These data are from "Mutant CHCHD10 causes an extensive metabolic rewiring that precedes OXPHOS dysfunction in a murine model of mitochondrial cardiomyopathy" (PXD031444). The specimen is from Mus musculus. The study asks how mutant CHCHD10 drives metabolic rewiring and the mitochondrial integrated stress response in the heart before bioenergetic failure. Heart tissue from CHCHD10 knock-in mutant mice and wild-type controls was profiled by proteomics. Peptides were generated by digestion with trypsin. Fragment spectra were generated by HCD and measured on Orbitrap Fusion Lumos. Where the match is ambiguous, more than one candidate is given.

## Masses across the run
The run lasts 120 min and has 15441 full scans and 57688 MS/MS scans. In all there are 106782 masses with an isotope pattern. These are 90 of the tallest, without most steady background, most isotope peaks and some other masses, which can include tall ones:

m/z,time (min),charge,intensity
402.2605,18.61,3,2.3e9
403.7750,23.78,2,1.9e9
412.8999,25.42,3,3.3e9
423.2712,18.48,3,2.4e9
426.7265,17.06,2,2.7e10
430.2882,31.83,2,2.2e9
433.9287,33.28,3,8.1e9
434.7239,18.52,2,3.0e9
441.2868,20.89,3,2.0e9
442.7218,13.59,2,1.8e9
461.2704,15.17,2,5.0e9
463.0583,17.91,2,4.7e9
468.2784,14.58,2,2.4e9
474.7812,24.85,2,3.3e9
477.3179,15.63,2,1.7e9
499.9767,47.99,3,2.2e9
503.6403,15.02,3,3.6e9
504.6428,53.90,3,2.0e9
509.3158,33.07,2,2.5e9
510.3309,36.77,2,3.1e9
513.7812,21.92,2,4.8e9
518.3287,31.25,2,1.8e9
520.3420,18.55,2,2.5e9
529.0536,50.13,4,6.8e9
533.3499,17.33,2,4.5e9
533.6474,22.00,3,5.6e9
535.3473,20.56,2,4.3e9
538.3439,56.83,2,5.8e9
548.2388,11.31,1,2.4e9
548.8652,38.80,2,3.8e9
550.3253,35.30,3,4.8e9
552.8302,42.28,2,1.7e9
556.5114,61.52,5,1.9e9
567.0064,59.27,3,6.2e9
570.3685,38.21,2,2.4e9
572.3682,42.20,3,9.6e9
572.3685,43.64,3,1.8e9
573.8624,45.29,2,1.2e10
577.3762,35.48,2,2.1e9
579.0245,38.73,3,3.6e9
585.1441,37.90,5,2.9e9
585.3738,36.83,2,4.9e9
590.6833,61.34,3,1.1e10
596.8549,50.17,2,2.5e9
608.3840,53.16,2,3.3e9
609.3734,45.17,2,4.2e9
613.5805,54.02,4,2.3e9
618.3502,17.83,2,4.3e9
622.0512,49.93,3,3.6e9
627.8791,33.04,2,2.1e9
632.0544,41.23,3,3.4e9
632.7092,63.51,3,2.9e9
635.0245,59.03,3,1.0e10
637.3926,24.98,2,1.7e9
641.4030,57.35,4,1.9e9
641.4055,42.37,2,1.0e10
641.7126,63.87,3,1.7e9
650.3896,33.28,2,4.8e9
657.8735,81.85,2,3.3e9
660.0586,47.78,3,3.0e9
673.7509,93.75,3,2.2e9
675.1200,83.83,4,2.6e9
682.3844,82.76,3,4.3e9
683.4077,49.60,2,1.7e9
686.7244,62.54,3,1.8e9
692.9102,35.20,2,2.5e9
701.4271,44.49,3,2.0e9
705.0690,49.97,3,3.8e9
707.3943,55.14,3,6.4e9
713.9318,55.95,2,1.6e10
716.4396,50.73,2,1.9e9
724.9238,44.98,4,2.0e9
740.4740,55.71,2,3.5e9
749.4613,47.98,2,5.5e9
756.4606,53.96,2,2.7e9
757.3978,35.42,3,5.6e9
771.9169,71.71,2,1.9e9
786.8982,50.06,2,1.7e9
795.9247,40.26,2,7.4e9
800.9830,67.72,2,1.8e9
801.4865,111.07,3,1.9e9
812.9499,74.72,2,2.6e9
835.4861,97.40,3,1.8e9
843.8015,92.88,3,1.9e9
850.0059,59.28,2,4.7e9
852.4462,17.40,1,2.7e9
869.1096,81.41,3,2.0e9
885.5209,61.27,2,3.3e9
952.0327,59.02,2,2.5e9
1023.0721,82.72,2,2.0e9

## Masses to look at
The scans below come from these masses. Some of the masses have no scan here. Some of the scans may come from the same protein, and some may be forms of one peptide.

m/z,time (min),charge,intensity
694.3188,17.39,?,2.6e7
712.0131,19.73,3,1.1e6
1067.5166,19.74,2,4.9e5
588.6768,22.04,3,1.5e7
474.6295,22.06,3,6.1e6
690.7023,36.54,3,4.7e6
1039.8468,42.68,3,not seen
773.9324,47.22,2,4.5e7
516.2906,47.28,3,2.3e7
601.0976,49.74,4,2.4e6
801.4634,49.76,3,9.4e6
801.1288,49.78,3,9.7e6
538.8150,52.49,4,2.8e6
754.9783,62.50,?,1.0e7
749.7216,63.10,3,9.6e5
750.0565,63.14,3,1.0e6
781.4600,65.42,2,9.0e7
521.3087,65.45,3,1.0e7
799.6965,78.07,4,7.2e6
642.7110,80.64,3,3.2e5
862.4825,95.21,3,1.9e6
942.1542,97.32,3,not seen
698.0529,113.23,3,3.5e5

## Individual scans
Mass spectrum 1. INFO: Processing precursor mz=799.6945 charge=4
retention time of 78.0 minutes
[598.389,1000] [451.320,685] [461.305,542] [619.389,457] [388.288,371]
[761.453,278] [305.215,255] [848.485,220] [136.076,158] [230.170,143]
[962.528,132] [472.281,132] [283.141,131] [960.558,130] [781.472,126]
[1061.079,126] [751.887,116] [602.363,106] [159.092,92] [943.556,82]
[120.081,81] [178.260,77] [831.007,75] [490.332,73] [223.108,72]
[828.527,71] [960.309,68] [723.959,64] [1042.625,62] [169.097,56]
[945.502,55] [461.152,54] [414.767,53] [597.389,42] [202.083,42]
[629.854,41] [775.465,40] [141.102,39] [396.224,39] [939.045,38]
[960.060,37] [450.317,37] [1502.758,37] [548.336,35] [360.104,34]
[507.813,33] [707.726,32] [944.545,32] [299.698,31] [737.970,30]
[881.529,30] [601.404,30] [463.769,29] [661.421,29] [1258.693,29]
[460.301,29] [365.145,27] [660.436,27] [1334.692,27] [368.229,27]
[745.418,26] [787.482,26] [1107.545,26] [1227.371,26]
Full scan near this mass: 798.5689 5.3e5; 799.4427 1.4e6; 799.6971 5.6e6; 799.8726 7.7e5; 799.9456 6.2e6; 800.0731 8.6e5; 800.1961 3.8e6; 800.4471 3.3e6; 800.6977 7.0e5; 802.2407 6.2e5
Suggested sequence: WK(tmtpro)PANLK(tmtpro)DVTDEDLNSYFK(tmtpro), probability 99%
Protein: 3-hydroxyisobutyryl-CoA hydrolase, mitochondrial (Hibch, Q8QZS1)
Peak identities:
y_1 451.320
y_2 598.389
y_2^2 299.698
y_3 761.453
y_4 848.485
y_5 962.528
b_2 619.389
b_4 787.482
b_7^2 723.959
b_8^2 781.472
b_9^2 831.007
b_10^2 881.529
b_11^2 939.045
b_13^2 1061.079
b_13^3 707.726
b_14^3 745.418
y_5-17 945.502
b_2-17 602.363
int. PA-28 141.102
int. PA 169.097
int. NS 202.083
int. PAN 283.141
int. DED 360.104
int. NSY 365.145
int. PANL 396.224
int. TDED 461.152
int. K(tmtpro)D 548.336
int. K(tmtpro)PA 601.404
int. NLK(tmtpro) 660.436
int. LK(tmtpro)D 661.421
int. NLK(tmtpro)D 775.465
int. PANLK(tmtpro) 828.527
int. PANLK(tmtpro)D 943.556
F immonium 120.081
Y immonium 136.076
W immonium 159.092
whole tag 305.215

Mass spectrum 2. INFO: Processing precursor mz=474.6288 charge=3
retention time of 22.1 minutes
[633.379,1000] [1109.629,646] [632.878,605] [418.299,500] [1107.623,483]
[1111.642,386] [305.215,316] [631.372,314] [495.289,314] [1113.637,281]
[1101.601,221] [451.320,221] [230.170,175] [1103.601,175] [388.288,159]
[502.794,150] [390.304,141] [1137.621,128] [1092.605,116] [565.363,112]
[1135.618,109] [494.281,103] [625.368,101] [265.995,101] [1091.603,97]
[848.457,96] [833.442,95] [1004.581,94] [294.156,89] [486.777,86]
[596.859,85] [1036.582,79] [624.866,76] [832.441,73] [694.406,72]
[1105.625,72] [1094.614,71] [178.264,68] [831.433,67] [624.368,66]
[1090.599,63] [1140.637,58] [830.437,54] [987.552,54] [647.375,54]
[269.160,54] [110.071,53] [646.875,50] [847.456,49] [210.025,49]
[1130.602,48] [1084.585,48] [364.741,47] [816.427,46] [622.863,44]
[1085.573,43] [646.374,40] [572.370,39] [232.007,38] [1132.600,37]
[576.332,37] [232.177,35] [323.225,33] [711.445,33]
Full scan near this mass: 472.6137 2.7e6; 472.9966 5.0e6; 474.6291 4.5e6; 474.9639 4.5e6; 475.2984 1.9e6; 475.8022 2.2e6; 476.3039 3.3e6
Suggested sequence: (tmtpro)-LPGRENK(tmtpro), probability 98%
Protein: Large ribosomal subunit protein eL18 (Rpl18, P35980)
Peak identities:
y_1 451.320
y_2 565.363
y_3 694.406
y_6 1004.581
y_6^2 502.794
b_1 418.299
b_3 572.370
b_4^2 364.741
y_6-17 987.552
y_6-17^2 494.281
b_4-17 711.445
a_1 390.304
whole tag 305.215

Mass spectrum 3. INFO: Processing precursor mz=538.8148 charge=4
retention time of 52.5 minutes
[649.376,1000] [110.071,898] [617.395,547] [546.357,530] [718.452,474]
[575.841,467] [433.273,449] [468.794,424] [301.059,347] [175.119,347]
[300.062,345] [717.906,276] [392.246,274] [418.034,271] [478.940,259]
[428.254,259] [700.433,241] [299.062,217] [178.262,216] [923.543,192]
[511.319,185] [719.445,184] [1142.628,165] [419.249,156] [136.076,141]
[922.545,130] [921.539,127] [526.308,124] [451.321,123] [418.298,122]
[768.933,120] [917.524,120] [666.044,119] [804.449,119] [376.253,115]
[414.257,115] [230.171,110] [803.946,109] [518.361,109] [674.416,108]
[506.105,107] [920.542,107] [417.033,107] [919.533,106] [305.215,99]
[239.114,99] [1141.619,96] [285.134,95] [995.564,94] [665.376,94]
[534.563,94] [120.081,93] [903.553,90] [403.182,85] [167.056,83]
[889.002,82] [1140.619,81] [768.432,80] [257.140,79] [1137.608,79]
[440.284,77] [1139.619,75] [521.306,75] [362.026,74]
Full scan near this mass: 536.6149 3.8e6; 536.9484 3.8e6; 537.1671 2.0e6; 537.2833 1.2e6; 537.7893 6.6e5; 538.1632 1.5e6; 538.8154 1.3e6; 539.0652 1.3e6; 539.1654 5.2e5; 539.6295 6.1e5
Suggested sequence: (tmtpro)-AGIATHFVDSEK(tmtpro)LR, probability 99%
Protein: 3-hydroxyisobutyryl-CoA hydrolase, mitochondrial (Hibch, Q8QZS1)
Peak identities:
y_1 175.119
y_5^2 468.794
y_6^2 526.308
y_7^2 575.841
y_8^2 649.376
y_9^2 717.906
y_9^3 478.940
y_10^2 768.432
y_11^2 803.946
y_13^2 889.002
b_1 376.253
b_2 433.273
b_3 546.357
b_4 617.395
b_6^2 428.254
b_5-18 700.433
b_6-18^2 419.249
a_3 518.361
prec-17^4 534.563
int. TH 239.114
int. HF-28 257.140
int. HF 285.134
H immonium 110.071
F immonium 120.081
whole tag 305.215
y_10^2 iso1 768.933
y_11^2 iso1 804.449

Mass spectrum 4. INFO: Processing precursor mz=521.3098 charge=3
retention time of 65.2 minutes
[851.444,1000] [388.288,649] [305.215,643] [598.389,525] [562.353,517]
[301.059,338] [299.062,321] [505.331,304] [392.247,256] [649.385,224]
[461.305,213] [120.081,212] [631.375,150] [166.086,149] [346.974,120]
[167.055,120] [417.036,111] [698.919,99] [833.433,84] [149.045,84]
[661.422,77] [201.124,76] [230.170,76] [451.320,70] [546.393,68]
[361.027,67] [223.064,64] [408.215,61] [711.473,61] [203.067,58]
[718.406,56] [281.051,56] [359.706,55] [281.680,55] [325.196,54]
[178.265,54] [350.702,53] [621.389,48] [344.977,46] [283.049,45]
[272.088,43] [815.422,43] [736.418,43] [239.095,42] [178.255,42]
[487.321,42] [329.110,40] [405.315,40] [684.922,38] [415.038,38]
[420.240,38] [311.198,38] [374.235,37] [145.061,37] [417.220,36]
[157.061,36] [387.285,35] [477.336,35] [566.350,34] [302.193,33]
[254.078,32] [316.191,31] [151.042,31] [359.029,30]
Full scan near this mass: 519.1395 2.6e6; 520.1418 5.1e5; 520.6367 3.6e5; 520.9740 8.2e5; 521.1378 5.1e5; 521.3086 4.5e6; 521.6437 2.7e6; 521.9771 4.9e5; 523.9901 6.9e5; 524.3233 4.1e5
Suggested sequence: (tmtpro)-SLGSSDLK(tmtpro)F, probability 99%
Protein: 3-hydroxyisobutyryl-CoA hydrolase, mitochondrial (Hibch, Q8QZS1)
Peak identities:
y_1 166.086
y_2 598.389
y_3 711.473
b_1 392.247
b_2 505.331
b_3 562.353
b_4 649.385
b_5 736.418
b_6 851.444
b_8^2 698.919
b_2-18 487.321
b_4-18 631.375
b_5-18 718.406
b_6-18 833.433
a_2 477.336
a_4 621.389
int. GS 145.061
int. SD 203.067
int. LK(tmtpro) 546.393
int. DLK(tmtpro) 661.422
F immonium 120.081
whole tag 305.215

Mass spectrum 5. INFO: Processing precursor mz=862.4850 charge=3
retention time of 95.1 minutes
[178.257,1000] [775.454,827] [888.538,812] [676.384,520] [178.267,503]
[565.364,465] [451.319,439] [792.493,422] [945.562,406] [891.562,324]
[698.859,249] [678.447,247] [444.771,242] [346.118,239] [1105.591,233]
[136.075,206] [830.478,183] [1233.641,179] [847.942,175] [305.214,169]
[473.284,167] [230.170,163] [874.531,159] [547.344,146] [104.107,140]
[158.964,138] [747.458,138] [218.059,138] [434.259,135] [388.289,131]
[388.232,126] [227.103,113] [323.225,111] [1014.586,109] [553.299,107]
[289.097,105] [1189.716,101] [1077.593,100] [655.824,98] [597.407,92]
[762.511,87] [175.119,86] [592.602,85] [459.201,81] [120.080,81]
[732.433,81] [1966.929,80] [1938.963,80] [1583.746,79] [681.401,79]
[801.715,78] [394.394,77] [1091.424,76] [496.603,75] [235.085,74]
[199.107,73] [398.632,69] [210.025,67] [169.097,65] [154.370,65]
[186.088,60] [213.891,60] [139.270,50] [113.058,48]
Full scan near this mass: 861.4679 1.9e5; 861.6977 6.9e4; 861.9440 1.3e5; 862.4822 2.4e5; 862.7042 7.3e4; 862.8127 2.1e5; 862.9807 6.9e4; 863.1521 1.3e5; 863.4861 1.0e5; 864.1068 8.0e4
Suggested sequence: (tmtpro)-ELEVLGC(cam)QYANIVNLNK(tmtpro), probability 99%
Protein: T-complex protein 11-like protein 2 (Tcp11l2, Q8K1H7)
Peak identities:
y_1 451.319
y_2 565.364
y_3 678.447
y_4 792.493
y_5 891.562
y_8 1189.716
b_1 434.259
b_2 547.344
b_3 676.384
b_4 775.454
b_5 888.538
b_6 945.562
b_7 1105.591
b_8 1233.641
y_4-17^2 388.232
y_5-17 874.531
a_4 747.458
a_7 1077.593
int. AN 186.088
int. GC(cam) 218.059
int. C(cam)Q 289.097
int. GC(cam)Q 346.118
int. LGC(cam)Q 459.201
Y immonium 136.075
whole tag 305.214

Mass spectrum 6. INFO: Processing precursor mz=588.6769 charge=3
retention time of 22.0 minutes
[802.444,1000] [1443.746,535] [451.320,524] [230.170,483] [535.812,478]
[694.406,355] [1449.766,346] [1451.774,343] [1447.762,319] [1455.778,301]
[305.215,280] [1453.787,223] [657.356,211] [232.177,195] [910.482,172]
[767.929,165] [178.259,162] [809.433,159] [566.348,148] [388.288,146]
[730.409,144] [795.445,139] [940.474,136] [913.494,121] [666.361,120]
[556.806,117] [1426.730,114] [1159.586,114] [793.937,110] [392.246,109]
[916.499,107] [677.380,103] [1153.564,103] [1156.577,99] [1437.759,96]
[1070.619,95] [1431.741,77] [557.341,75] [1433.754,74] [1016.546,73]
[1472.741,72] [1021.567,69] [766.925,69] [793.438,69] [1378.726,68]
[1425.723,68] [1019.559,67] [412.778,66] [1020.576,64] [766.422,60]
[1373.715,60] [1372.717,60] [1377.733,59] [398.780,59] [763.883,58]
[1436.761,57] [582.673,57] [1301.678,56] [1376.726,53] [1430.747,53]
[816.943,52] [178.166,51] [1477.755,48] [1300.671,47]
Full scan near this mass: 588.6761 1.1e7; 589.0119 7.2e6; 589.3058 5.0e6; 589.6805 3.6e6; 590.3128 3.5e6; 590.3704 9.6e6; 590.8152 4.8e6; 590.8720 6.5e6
Suggested sequence: (tmtpro)-SK(tmtpro)MDQDK(tmtpro), probability 99%
Protein: 3-hydroxyisobutyryl-CoA hydrolase, mitochondrial (Hibch, Q8QZS1)
Peak identities:
y_1 451.320
y_2 566.348
y_3 694.406
y_4 809.433
y_5 940.474
b_1 392.246
b_2^2 412.778
b_4 1070.619
b_4^2 535.812
b_6^2 657.356
y_3-17 677.380
prec-18^3 582.673
whole tag 305.215

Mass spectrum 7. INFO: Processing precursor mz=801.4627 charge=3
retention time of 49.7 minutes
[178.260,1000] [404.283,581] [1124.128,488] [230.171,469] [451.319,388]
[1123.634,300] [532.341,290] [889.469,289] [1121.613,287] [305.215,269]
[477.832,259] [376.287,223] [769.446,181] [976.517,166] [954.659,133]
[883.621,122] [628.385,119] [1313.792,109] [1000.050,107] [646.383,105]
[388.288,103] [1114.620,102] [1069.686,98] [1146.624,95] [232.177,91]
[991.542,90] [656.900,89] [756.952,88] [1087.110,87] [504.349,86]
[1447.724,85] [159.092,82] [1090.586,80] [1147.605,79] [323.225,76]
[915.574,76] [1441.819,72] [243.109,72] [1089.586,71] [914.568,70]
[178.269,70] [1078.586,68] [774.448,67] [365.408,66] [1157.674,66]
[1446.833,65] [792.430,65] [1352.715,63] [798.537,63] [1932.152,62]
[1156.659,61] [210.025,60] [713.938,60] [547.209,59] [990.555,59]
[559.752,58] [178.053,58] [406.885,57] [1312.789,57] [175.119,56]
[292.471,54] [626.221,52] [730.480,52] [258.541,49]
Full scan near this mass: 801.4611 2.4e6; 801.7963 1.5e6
Suggested sequence: (tmtpro)-VQNQDSLGWDAK(tmtpro)K(tmtpro) with an M+1 precursor, probability 99%
Protein: Iron-sulfur clusters transporter ABCB7, mitochondrial (Abcb7, Q61102)
Peak identities:
y_1 451.319
y_2 883.621
y_3 954.659
y_3^2 477.832
y_4 1069.686
y_5^2 628.385
y_6 1312.789
y_6^2 656.900
y_8^2 756.952
b_1 404.283
b_2 532.341
b_3 646.383
b_4 774.448
b_5 889.469
b_7 1089.586
b_10 1447.724
a_1 376.287
a_2 504.349
W immonium 159.092
whole tag 305.215
b_7 iso1 1090.586
y_6 iso1 1313.792

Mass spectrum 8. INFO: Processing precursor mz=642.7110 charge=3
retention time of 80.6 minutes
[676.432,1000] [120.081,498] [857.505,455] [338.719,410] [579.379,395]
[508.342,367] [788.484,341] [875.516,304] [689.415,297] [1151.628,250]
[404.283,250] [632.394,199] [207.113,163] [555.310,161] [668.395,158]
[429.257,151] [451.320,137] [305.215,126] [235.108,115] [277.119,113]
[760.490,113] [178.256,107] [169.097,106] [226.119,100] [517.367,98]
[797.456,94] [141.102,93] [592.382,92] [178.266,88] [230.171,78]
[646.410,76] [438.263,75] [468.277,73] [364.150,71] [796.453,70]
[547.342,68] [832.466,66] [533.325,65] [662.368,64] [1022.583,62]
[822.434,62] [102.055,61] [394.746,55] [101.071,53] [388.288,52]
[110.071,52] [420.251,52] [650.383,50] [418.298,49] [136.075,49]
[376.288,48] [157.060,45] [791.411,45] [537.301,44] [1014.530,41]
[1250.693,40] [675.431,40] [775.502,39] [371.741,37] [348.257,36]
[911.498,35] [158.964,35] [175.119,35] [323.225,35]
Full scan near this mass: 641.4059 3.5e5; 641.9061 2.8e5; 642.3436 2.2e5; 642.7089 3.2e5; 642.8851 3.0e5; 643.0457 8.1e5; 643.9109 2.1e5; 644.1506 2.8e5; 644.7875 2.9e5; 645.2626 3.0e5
Suggested sequence: (tmtpro)-VLN(deam)GVSFEVPAGK(tmtpro), probability 99%
Protein: Iron-sulfur clusters transporter ABCB7, mitochondrial (Abcb7, Q61102)
Peak identities:
y_1 451.320
y_2 508.342
y_3 579.379
y_4 676.432
y_4^2 338.719
y_5 775.502
b_1 404.283
b_2 517.367
b_3 632.394
b_4 689.415
b_5 788.484
b_6 875.516
b_7 1022.583
b_8 1151.628
b_9 1250.693
b_6-18 857.505
a_1 376.288
a_5 760.490
int. PA-28 141.102
int. PA 169.097
int. SF-28 207.113
int. PAG 226.119
int. SF 235.108
int. FE 277.119
int. SFE 364.150
E immonium 102.055
F immonium 120.081
whole tag 305.215

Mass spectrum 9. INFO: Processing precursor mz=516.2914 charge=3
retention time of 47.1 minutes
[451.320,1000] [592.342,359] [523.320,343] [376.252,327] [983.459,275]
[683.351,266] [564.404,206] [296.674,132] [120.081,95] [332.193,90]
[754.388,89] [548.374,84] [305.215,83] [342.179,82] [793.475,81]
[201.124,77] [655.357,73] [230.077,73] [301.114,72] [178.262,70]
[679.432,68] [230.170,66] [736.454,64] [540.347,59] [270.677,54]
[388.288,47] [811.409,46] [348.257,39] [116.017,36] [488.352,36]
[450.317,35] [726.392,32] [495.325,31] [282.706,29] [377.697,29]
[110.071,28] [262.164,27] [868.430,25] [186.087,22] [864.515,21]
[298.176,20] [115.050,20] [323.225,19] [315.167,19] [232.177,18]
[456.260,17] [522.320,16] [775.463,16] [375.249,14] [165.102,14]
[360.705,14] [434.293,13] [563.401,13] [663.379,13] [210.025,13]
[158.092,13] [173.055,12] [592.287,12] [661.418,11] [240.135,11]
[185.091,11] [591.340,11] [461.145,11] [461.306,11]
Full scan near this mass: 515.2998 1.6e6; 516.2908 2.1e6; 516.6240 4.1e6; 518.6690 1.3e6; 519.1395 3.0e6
Suggested sequence: (tmtpro)-AFC(cam)AGGDIK(tmtpro), probability 99%
Protein: 3-hydroxyisobutyryl-CoA hydrolase, mitochondrial (Hibch, Q8QZS1)
Peak identities:
y_1 451.320
y_2 564.404
y_2^2 282.706
y_3 679.432
y_4 736.454
y_5 793.475
y_6 864.515
b_1 376.252
b_2 523.320
b_3 683.351
b_4 754.388
b_5 811.409
b_6 868.430
b_7 983.459
y_1-17 434.293
y_3-18 661.418
y_5-18 775.463
a_1 348.257
a_2 495.325
a_3 655.357
a_4 726.392
int. GG 115.050
int. GD 173.055
int. AGG 186.087
int. GGD 230.077
int. AGGD 301.114
F immonium 120.081
whole tag 305.215

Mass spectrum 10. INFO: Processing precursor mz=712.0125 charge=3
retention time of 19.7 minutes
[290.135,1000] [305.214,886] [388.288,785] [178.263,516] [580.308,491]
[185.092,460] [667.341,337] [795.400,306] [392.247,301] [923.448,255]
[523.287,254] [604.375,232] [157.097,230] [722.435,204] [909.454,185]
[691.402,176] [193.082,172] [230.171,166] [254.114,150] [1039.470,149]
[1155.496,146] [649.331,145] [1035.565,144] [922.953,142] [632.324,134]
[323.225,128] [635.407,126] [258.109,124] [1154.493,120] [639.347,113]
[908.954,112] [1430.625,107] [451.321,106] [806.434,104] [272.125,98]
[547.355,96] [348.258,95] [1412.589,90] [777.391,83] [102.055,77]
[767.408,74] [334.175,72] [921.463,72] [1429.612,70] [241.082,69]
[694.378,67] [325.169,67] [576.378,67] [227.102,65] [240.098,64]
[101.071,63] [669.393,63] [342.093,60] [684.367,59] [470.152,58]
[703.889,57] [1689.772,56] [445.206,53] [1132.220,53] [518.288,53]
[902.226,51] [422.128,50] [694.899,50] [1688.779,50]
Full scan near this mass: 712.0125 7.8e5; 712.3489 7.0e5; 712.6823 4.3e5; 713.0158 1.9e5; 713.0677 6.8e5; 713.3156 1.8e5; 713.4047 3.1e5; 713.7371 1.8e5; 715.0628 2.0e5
Suggested sequence: (tmtpro)-SMGSQEDDSGNK(tmtpro)PSS, probability 99%
Protein: COP9 signalosome complex subunit 3 (Cops3, O88543)
Peak identities:
y_2 193.082
y_3 290.135
y_4 722.435
b_1 392.247
b_2 523.287
b_3 580.308
b_4 667.341
b_5 795.400
b_7 1039.470
b_8 1154.493
b_11 1412.589
b_12^2 922.953
y_3-18 272.125
b_4-18 649.331
b_5-18 777.391
a_4 639.347
a_5 767.408
int. GNK(tmtpro) 604.375
int. SGNK(tmtpro) 691.402
Q immonium 101.071
E immonium 102.055
whole tag 305.214
b_12^2 iso1 923.448
b_8 iso1 1155.496

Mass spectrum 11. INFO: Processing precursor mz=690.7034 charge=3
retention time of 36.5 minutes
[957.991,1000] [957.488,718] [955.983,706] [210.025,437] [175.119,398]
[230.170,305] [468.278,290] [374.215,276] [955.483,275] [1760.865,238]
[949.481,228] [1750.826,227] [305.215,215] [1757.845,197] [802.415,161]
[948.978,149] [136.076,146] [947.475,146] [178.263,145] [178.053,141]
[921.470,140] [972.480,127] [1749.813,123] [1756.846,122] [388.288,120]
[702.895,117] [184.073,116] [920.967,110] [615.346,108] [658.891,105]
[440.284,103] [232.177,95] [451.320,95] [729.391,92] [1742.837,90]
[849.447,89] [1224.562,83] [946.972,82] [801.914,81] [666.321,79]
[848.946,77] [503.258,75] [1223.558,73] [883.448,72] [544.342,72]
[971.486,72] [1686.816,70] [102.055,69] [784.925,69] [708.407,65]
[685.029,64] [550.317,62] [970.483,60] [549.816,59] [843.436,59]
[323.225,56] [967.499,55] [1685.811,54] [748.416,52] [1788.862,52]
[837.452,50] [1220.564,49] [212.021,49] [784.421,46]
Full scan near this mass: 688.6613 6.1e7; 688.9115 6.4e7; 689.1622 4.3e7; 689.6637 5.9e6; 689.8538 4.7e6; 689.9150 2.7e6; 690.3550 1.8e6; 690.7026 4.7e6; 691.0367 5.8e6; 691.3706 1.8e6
Suggested sequence: (tmtpro)-YFNNEK(tmtpro)YEAQR, probability 99%
Protein: Iron-sulfur clusters transporter ABCB7, mitochondrial (Abcb7, Q61102)
Peak identities:
y_1 175.119
y_3 374.215
y_4 503.258
y_5 666.321
y_6^2 549.816
y_10^2 801.914
b_1 468.278
b_2 615.346
b_3 729.391
b_4 843.436
b_5 972.480
b_6^2 702.895
b_7^2 784.421
b_8^2 848.946
a_1 440.284
prec-17^3 685.029
E immonium 102.055
Y immonium 136.076
whole tag 305.215
y_6^2 iso1 550.317
b_7^2 iso1 784.925
b_8^2 iso1 849.447

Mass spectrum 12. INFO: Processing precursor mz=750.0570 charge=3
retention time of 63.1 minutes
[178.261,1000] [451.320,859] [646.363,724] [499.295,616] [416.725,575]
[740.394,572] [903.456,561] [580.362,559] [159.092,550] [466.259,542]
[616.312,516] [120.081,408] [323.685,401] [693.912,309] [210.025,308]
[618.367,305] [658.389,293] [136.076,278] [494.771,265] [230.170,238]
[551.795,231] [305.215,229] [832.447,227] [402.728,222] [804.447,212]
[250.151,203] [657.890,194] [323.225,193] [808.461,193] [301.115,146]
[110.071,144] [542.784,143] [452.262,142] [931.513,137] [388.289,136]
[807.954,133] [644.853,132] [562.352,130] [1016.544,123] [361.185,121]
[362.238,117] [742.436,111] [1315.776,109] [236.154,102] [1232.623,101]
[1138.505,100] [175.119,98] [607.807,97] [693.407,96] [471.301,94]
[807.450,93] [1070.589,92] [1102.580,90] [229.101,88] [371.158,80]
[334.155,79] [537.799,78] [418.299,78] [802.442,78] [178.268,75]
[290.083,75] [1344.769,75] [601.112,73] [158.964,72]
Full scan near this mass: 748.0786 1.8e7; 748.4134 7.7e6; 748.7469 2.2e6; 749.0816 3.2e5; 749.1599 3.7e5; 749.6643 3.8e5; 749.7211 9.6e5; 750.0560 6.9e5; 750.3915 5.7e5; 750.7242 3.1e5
Suggested sequence: (tmtpro)-GHFWVGNELYC(cam)EK(tmtpro) with an M+1 precursor, probability 99%
Protein: PDZ and LIM domain protein 2 (Pdlim2, Q8R1G6)
Peak identities:
y_1 451.320
y_2 580.362
y_3 740.394
y_4 903.456
y_5 1016.544
b_1 362.238
b_2 499.295
b_2^2 250.151
b_3 646.363
b_3^2 323.685
b_4 832.447
b_4^2 416.725
b_5 931.513
b_5^2 466.259
b_6^2 494.771
b_7 1102.580
b_7^2 551.795
b_8^2 616.312
y_2-18 562.352
b_7-18^2 542.784
a_2 471.301
a_3 618.367
a_4 804.447
int. C(cam)E 290.083
int. GNE 301.115
int. FW 334.155
H immonium 110.071
F immonium 120.081
Y immonium 136.076
W immonium 159.092
whole tag 305.215

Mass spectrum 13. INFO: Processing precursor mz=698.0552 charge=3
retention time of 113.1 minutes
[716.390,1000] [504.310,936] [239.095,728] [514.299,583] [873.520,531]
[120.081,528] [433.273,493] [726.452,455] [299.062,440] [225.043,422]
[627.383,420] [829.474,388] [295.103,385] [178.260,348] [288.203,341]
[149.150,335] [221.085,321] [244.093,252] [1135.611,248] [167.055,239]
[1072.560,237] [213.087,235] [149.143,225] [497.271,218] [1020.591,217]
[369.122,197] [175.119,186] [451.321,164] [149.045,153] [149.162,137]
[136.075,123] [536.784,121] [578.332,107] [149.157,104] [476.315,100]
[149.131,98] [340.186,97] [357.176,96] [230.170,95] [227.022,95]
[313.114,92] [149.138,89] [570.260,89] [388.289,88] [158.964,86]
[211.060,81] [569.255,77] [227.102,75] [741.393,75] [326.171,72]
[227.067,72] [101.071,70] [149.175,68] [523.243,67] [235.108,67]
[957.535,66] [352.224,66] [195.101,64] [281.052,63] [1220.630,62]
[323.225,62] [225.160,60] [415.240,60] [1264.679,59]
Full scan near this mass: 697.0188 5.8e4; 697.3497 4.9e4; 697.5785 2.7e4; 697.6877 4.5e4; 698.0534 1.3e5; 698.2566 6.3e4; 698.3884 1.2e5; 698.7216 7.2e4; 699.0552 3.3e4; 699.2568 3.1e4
Suggested sequence: (tmtpro)-QAPDLQDFFVLPELR, probability 99%
Protein: Sorting nexin-21 (Snx21, Q3UR97)
Peak identities:
y_1 175.119
y_2 288.203
y_4 514.299
y_5 627.383
y_6 726.452
y_7 873.520
y_8 1020.591
y_9 1135.611
b_1 433.273
b_2 504.310
b_4 716.390
b_5 829.474
b_6 957.535
b_7 1072.560
y_4-17 497.271
a_2 476.315
int. PD 213.087
int. PE 227.102
int. QD 244.093
int. PDL 326.171
int. LPE 340.186
int. DLQ 357.176
int. PDLQD 569.255
Q immonium 101.071
F immonium 120.081

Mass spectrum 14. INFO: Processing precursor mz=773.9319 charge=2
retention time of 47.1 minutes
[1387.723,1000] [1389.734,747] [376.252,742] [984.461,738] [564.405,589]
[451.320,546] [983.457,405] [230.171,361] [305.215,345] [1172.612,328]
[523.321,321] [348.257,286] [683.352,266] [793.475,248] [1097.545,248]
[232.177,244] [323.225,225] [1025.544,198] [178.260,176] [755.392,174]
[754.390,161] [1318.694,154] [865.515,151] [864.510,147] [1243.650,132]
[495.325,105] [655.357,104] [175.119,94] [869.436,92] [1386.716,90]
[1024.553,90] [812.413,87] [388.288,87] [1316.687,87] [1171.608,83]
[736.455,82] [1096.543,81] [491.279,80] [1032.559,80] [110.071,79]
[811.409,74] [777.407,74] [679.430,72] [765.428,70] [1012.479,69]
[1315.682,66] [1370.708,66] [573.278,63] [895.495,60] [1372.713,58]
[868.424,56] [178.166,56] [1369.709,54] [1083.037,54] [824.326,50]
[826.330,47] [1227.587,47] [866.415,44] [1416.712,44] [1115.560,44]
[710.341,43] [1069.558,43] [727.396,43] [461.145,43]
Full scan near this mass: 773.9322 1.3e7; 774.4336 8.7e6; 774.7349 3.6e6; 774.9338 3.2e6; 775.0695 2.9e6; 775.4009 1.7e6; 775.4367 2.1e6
The same neutral mass as scan 9, at another charge and at about the same time. The peaks in common include that scan's b_6, b_7, y_1, y_2, y_3, y_4, y_5 and y_6.
Suggested sequence: (tmtpro)-AFC(cam)AGGDIK(tmtpro), probability 99%
Protein: 3-hydroxyisobutyryl-CoA hydrolase, mitochondrial (Hibch, Q8QZS1)
Peak identities:
y_1 451.320
y_2 564.405
y_3 679.430
y_4 736.455
y_5 793.475
y_6 864.510
y_7 1024.553
y_8 1171.608
b_1 376.252
b_2 523.321
b_3 683.352
b_4 754.390
b_5 811.409
b_6 868.424
b_7 983.457
b_8 1096.543
a_1 348.257
a_2 495.325
a_3 655.357
whole tag 305.215
y_6 iso1 865.515

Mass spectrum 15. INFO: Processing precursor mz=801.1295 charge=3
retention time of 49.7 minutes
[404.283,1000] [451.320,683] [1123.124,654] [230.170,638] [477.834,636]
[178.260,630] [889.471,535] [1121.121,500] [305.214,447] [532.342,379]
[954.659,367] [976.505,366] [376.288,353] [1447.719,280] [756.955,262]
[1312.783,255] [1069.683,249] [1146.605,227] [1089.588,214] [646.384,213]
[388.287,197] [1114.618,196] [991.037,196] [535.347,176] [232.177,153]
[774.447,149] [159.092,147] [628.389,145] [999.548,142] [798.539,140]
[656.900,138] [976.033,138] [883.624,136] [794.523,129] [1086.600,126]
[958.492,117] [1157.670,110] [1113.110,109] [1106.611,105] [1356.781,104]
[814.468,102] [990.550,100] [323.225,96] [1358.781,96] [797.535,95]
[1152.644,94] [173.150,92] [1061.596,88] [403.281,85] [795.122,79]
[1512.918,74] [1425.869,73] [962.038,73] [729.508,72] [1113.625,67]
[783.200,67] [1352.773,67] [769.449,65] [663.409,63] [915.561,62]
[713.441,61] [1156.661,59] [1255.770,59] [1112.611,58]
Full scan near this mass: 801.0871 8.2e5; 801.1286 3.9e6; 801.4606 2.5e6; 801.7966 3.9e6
Suggested sequence: (tmtpro)-VQNQDSLGWDAK(tmtpro)K(tmtpro), probability 99%
Protein: Iron-sulfur clusters transporter ABCB7, mitochondrial (Abcb7, Q61102)
Peak identities:
y_1 451.320
y_2 883.624
y_3 954.659
y_3^2 477.834
y_4 1069.683
y_4^2 535.347
y_5 1255.770
y_5^2 628.389
y_6 1312.783
y_6^2 656.900
y_7 1425.869
y_7^2 713.441
y_8 1512.918
y_8^2 756.955
y_9^2 814.468
y_12^2 999.548
b_1 404.283
b_2 532.342
b_3 646.384
b_4 774.447
b_5 889.471
b_6 976.505
b_7 1089.588
b_8 1146.605
b_10 1447.719
b_12^2 976.033
y_12-18^2 990.550
y_12-17^2 991.037
b_6-18 958.492
a_1 376.288
a_7 1061.596
prec-18^3 795.122
W immonium 159.092
whole tag 305.214

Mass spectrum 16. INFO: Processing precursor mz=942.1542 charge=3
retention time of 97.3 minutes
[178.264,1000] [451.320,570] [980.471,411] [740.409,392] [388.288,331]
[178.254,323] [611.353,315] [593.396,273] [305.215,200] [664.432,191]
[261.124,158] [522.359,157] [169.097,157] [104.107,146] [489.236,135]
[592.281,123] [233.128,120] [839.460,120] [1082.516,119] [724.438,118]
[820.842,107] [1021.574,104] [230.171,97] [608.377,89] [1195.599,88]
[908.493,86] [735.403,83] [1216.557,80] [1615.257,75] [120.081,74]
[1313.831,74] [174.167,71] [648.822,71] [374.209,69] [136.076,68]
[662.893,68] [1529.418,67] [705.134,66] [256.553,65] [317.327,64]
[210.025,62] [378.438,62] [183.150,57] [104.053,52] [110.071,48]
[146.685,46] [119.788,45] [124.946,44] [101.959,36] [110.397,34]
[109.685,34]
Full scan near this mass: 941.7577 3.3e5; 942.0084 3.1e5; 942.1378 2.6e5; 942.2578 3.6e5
Suggested sequence: C(cam)FK(tmtpro)PALPYLDVDMMDIC(cam)K(tmtpro), probability 90%
Protein: COP9 signalosome complex subunit 3 (Cops3, O88543)
Peak identities:
y_1 451.320
y_2 611.353
y_3 724.438
y_4 839.460
y_7 1216.557
b_3 740.409
b_5 908.493
b_6 1021.574
int. LPY 374.209
int. PYLD 489.236
M immonium 104.053
F immonium 120.081
Y immonium 136.076
whole tag 305.215

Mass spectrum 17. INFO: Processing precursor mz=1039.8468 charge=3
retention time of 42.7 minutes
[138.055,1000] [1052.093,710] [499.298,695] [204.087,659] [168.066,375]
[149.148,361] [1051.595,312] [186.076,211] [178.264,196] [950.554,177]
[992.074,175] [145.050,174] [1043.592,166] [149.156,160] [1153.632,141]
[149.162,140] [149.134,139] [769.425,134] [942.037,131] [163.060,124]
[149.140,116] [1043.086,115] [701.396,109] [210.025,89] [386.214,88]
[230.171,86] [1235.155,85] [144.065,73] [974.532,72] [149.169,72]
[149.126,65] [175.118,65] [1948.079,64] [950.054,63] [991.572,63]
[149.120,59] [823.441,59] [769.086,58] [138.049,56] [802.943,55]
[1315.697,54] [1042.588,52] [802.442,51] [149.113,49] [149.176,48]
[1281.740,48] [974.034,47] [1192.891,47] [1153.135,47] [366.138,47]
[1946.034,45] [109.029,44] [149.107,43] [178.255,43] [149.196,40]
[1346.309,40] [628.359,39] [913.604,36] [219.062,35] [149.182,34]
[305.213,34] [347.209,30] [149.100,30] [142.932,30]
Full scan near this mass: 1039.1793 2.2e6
Suggested sequence: none found

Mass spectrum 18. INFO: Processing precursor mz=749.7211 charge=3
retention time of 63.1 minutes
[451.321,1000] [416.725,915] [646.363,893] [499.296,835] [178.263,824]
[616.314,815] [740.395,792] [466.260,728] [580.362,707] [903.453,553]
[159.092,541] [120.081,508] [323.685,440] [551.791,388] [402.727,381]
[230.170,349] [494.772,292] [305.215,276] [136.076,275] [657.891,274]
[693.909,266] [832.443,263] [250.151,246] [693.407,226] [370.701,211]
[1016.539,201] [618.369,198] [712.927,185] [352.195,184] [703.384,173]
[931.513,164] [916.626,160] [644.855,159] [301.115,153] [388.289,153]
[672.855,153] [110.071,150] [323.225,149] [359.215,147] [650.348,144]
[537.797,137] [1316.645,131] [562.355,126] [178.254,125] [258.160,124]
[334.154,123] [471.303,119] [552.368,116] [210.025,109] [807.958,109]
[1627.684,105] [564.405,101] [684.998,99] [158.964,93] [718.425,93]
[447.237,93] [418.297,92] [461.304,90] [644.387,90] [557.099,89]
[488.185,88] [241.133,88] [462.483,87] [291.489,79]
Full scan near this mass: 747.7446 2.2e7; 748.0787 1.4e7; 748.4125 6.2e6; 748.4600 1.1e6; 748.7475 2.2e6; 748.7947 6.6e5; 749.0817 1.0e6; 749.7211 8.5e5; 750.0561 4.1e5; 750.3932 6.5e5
Suggested sequence: (tmtpro)-GHFWVGNELYC(cam)EK(tmtpro), probability 99%
Protein: PDZ and LIM domain protein 2 (Pdlim2, Q8R1G6)
Peak identities:
y_1 451.321
y_2 580.362
y_3 740.395
y_3^2 370.701
y_4 903.453
y_5 1016.539
y_8 1316.645
b_2 499.296
b_2^2 250.151
b_3 646.363
b_3^2 323.685
b_4 832.443
b_4^2 416.725
b_5 931.513
b_5^2 466.260
b_6^2 494.772
b_7^2 551.791
b_8^2 616.314
b_9^2 672.855
y_2-18 562.355
a_2 471.303
a_3 618.369
int. GNE 301.115
int. FW 334.154
H immonium 110.071
F immonium 120.081
Y immonium 136.076
W immonium 159.092
whole tag 305.215

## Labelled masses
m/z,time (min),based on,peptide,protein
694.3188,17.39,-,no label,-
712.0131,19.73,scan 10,(tmtpro)-SMGSQEDDSGNK(tmtpro)PSS,Cops3
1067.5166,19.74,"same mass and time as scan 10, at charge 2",(tmtpro)-SMGSQEDDSGNK(tmtpro)PSS,Cops3
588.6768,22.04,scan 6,(tmtpro)-SK(tmtpro)MDQDK(tmtpro),Hibch
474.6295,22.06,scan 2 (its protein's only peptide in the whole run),(tmtpro)-LPGRENK(tmtpro),Rpl18 (rests on one peptide)
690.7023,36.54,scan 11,(tmtpro)-YFNNEK(tmtpro)YEAQR,Abcb7
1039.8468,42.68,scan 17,no label,-
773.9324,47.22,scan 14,(tmtpro)-AFC(cam)AGGDIK(tmtpro),Hibch
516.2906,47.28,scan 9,(tmtpro)-AFC(cam)AGGDIK(tmtpro),Hibch
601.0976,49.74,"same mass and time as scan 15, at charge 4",(tmtpro)-VQNQDSLGWDAK(tmtpro)K(tmtpro),Abcb7
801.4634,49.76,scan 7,(tmtpro)-VQNQDSLGWDAK(tmtpro)K(tmtpro) with an M+1 precursor,Abcb7
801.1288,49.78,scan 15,(tmtpro)-VQNQDSLGWDAK(tmtpro)K(tmtpro),Abcb7
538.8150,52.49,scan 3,(tmtpro)-AGIATHFVDSEK(tmtpro)LR,Hibch
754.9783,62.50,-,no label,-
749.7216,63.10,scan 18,(tmtpro)-GHFWVGNELYC(cam)EK(tmtpro),Pdlim2
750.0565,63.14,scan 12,(tmtpro)-GHFWVGNELYC(cam)EK(tmtpro) with an M+1 precursor,Pdlim2
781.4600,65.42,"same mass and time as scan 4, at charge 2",(tmtpro)-SLGSSDLK(tmtpro)F,Hibch
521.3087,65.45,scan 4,(tmtpro)-SLGSSDLK(tmtpro)F,Hibch
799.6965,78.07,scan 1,WK(tmtpro)PANLK(tmtpro)DVTDEDLNSYFK(tmtpro),Hibch
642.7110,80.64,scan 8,(tmtpro)-VLN(deam)GVSFEVPAGK(tmtpro),Abcb7
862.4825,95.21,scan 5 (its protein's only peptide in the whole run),(tmtpro)-ELEVLGC(cam)QYANIVNLNK(tmtpro),Tcp11l2 (rests on one peptide)
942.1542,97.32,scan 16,C(cam)FK(tmtpro)PALPYLDVDMMDIC(cam)K(tmtpro),Cops3
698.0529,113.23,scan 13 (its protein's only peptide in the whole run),(tmtpro)-QAPDLQDFFVLPELR,Snx21 (rests on one peptide)

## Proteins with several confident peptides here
- Scans 1, 3, 4, 6, 9 and 14: 5 peptides of 3-hydroxyisobutyryl-CoA hydrolase, mitochondrial (Hibch, Q8QZS1). These scans cover residues 92-100, 209-222, 250-256 and 358-385 of its 385 residues.
- Scans 7, 8, 11 and 15: 3 peptides of Iron-sulfur clusters transporter ABCB7, mitochondrial (Abcb7, Q61102). These scans cover residues 345-355, 487-499 and 712-724 of its 752 residues.
- Scans 10 and 16: 2 peptides of COP9 signalosome complex subunit 3 (Cops3, O88543). These scans cover residues 154-171 and 407-421 of its 423 residues.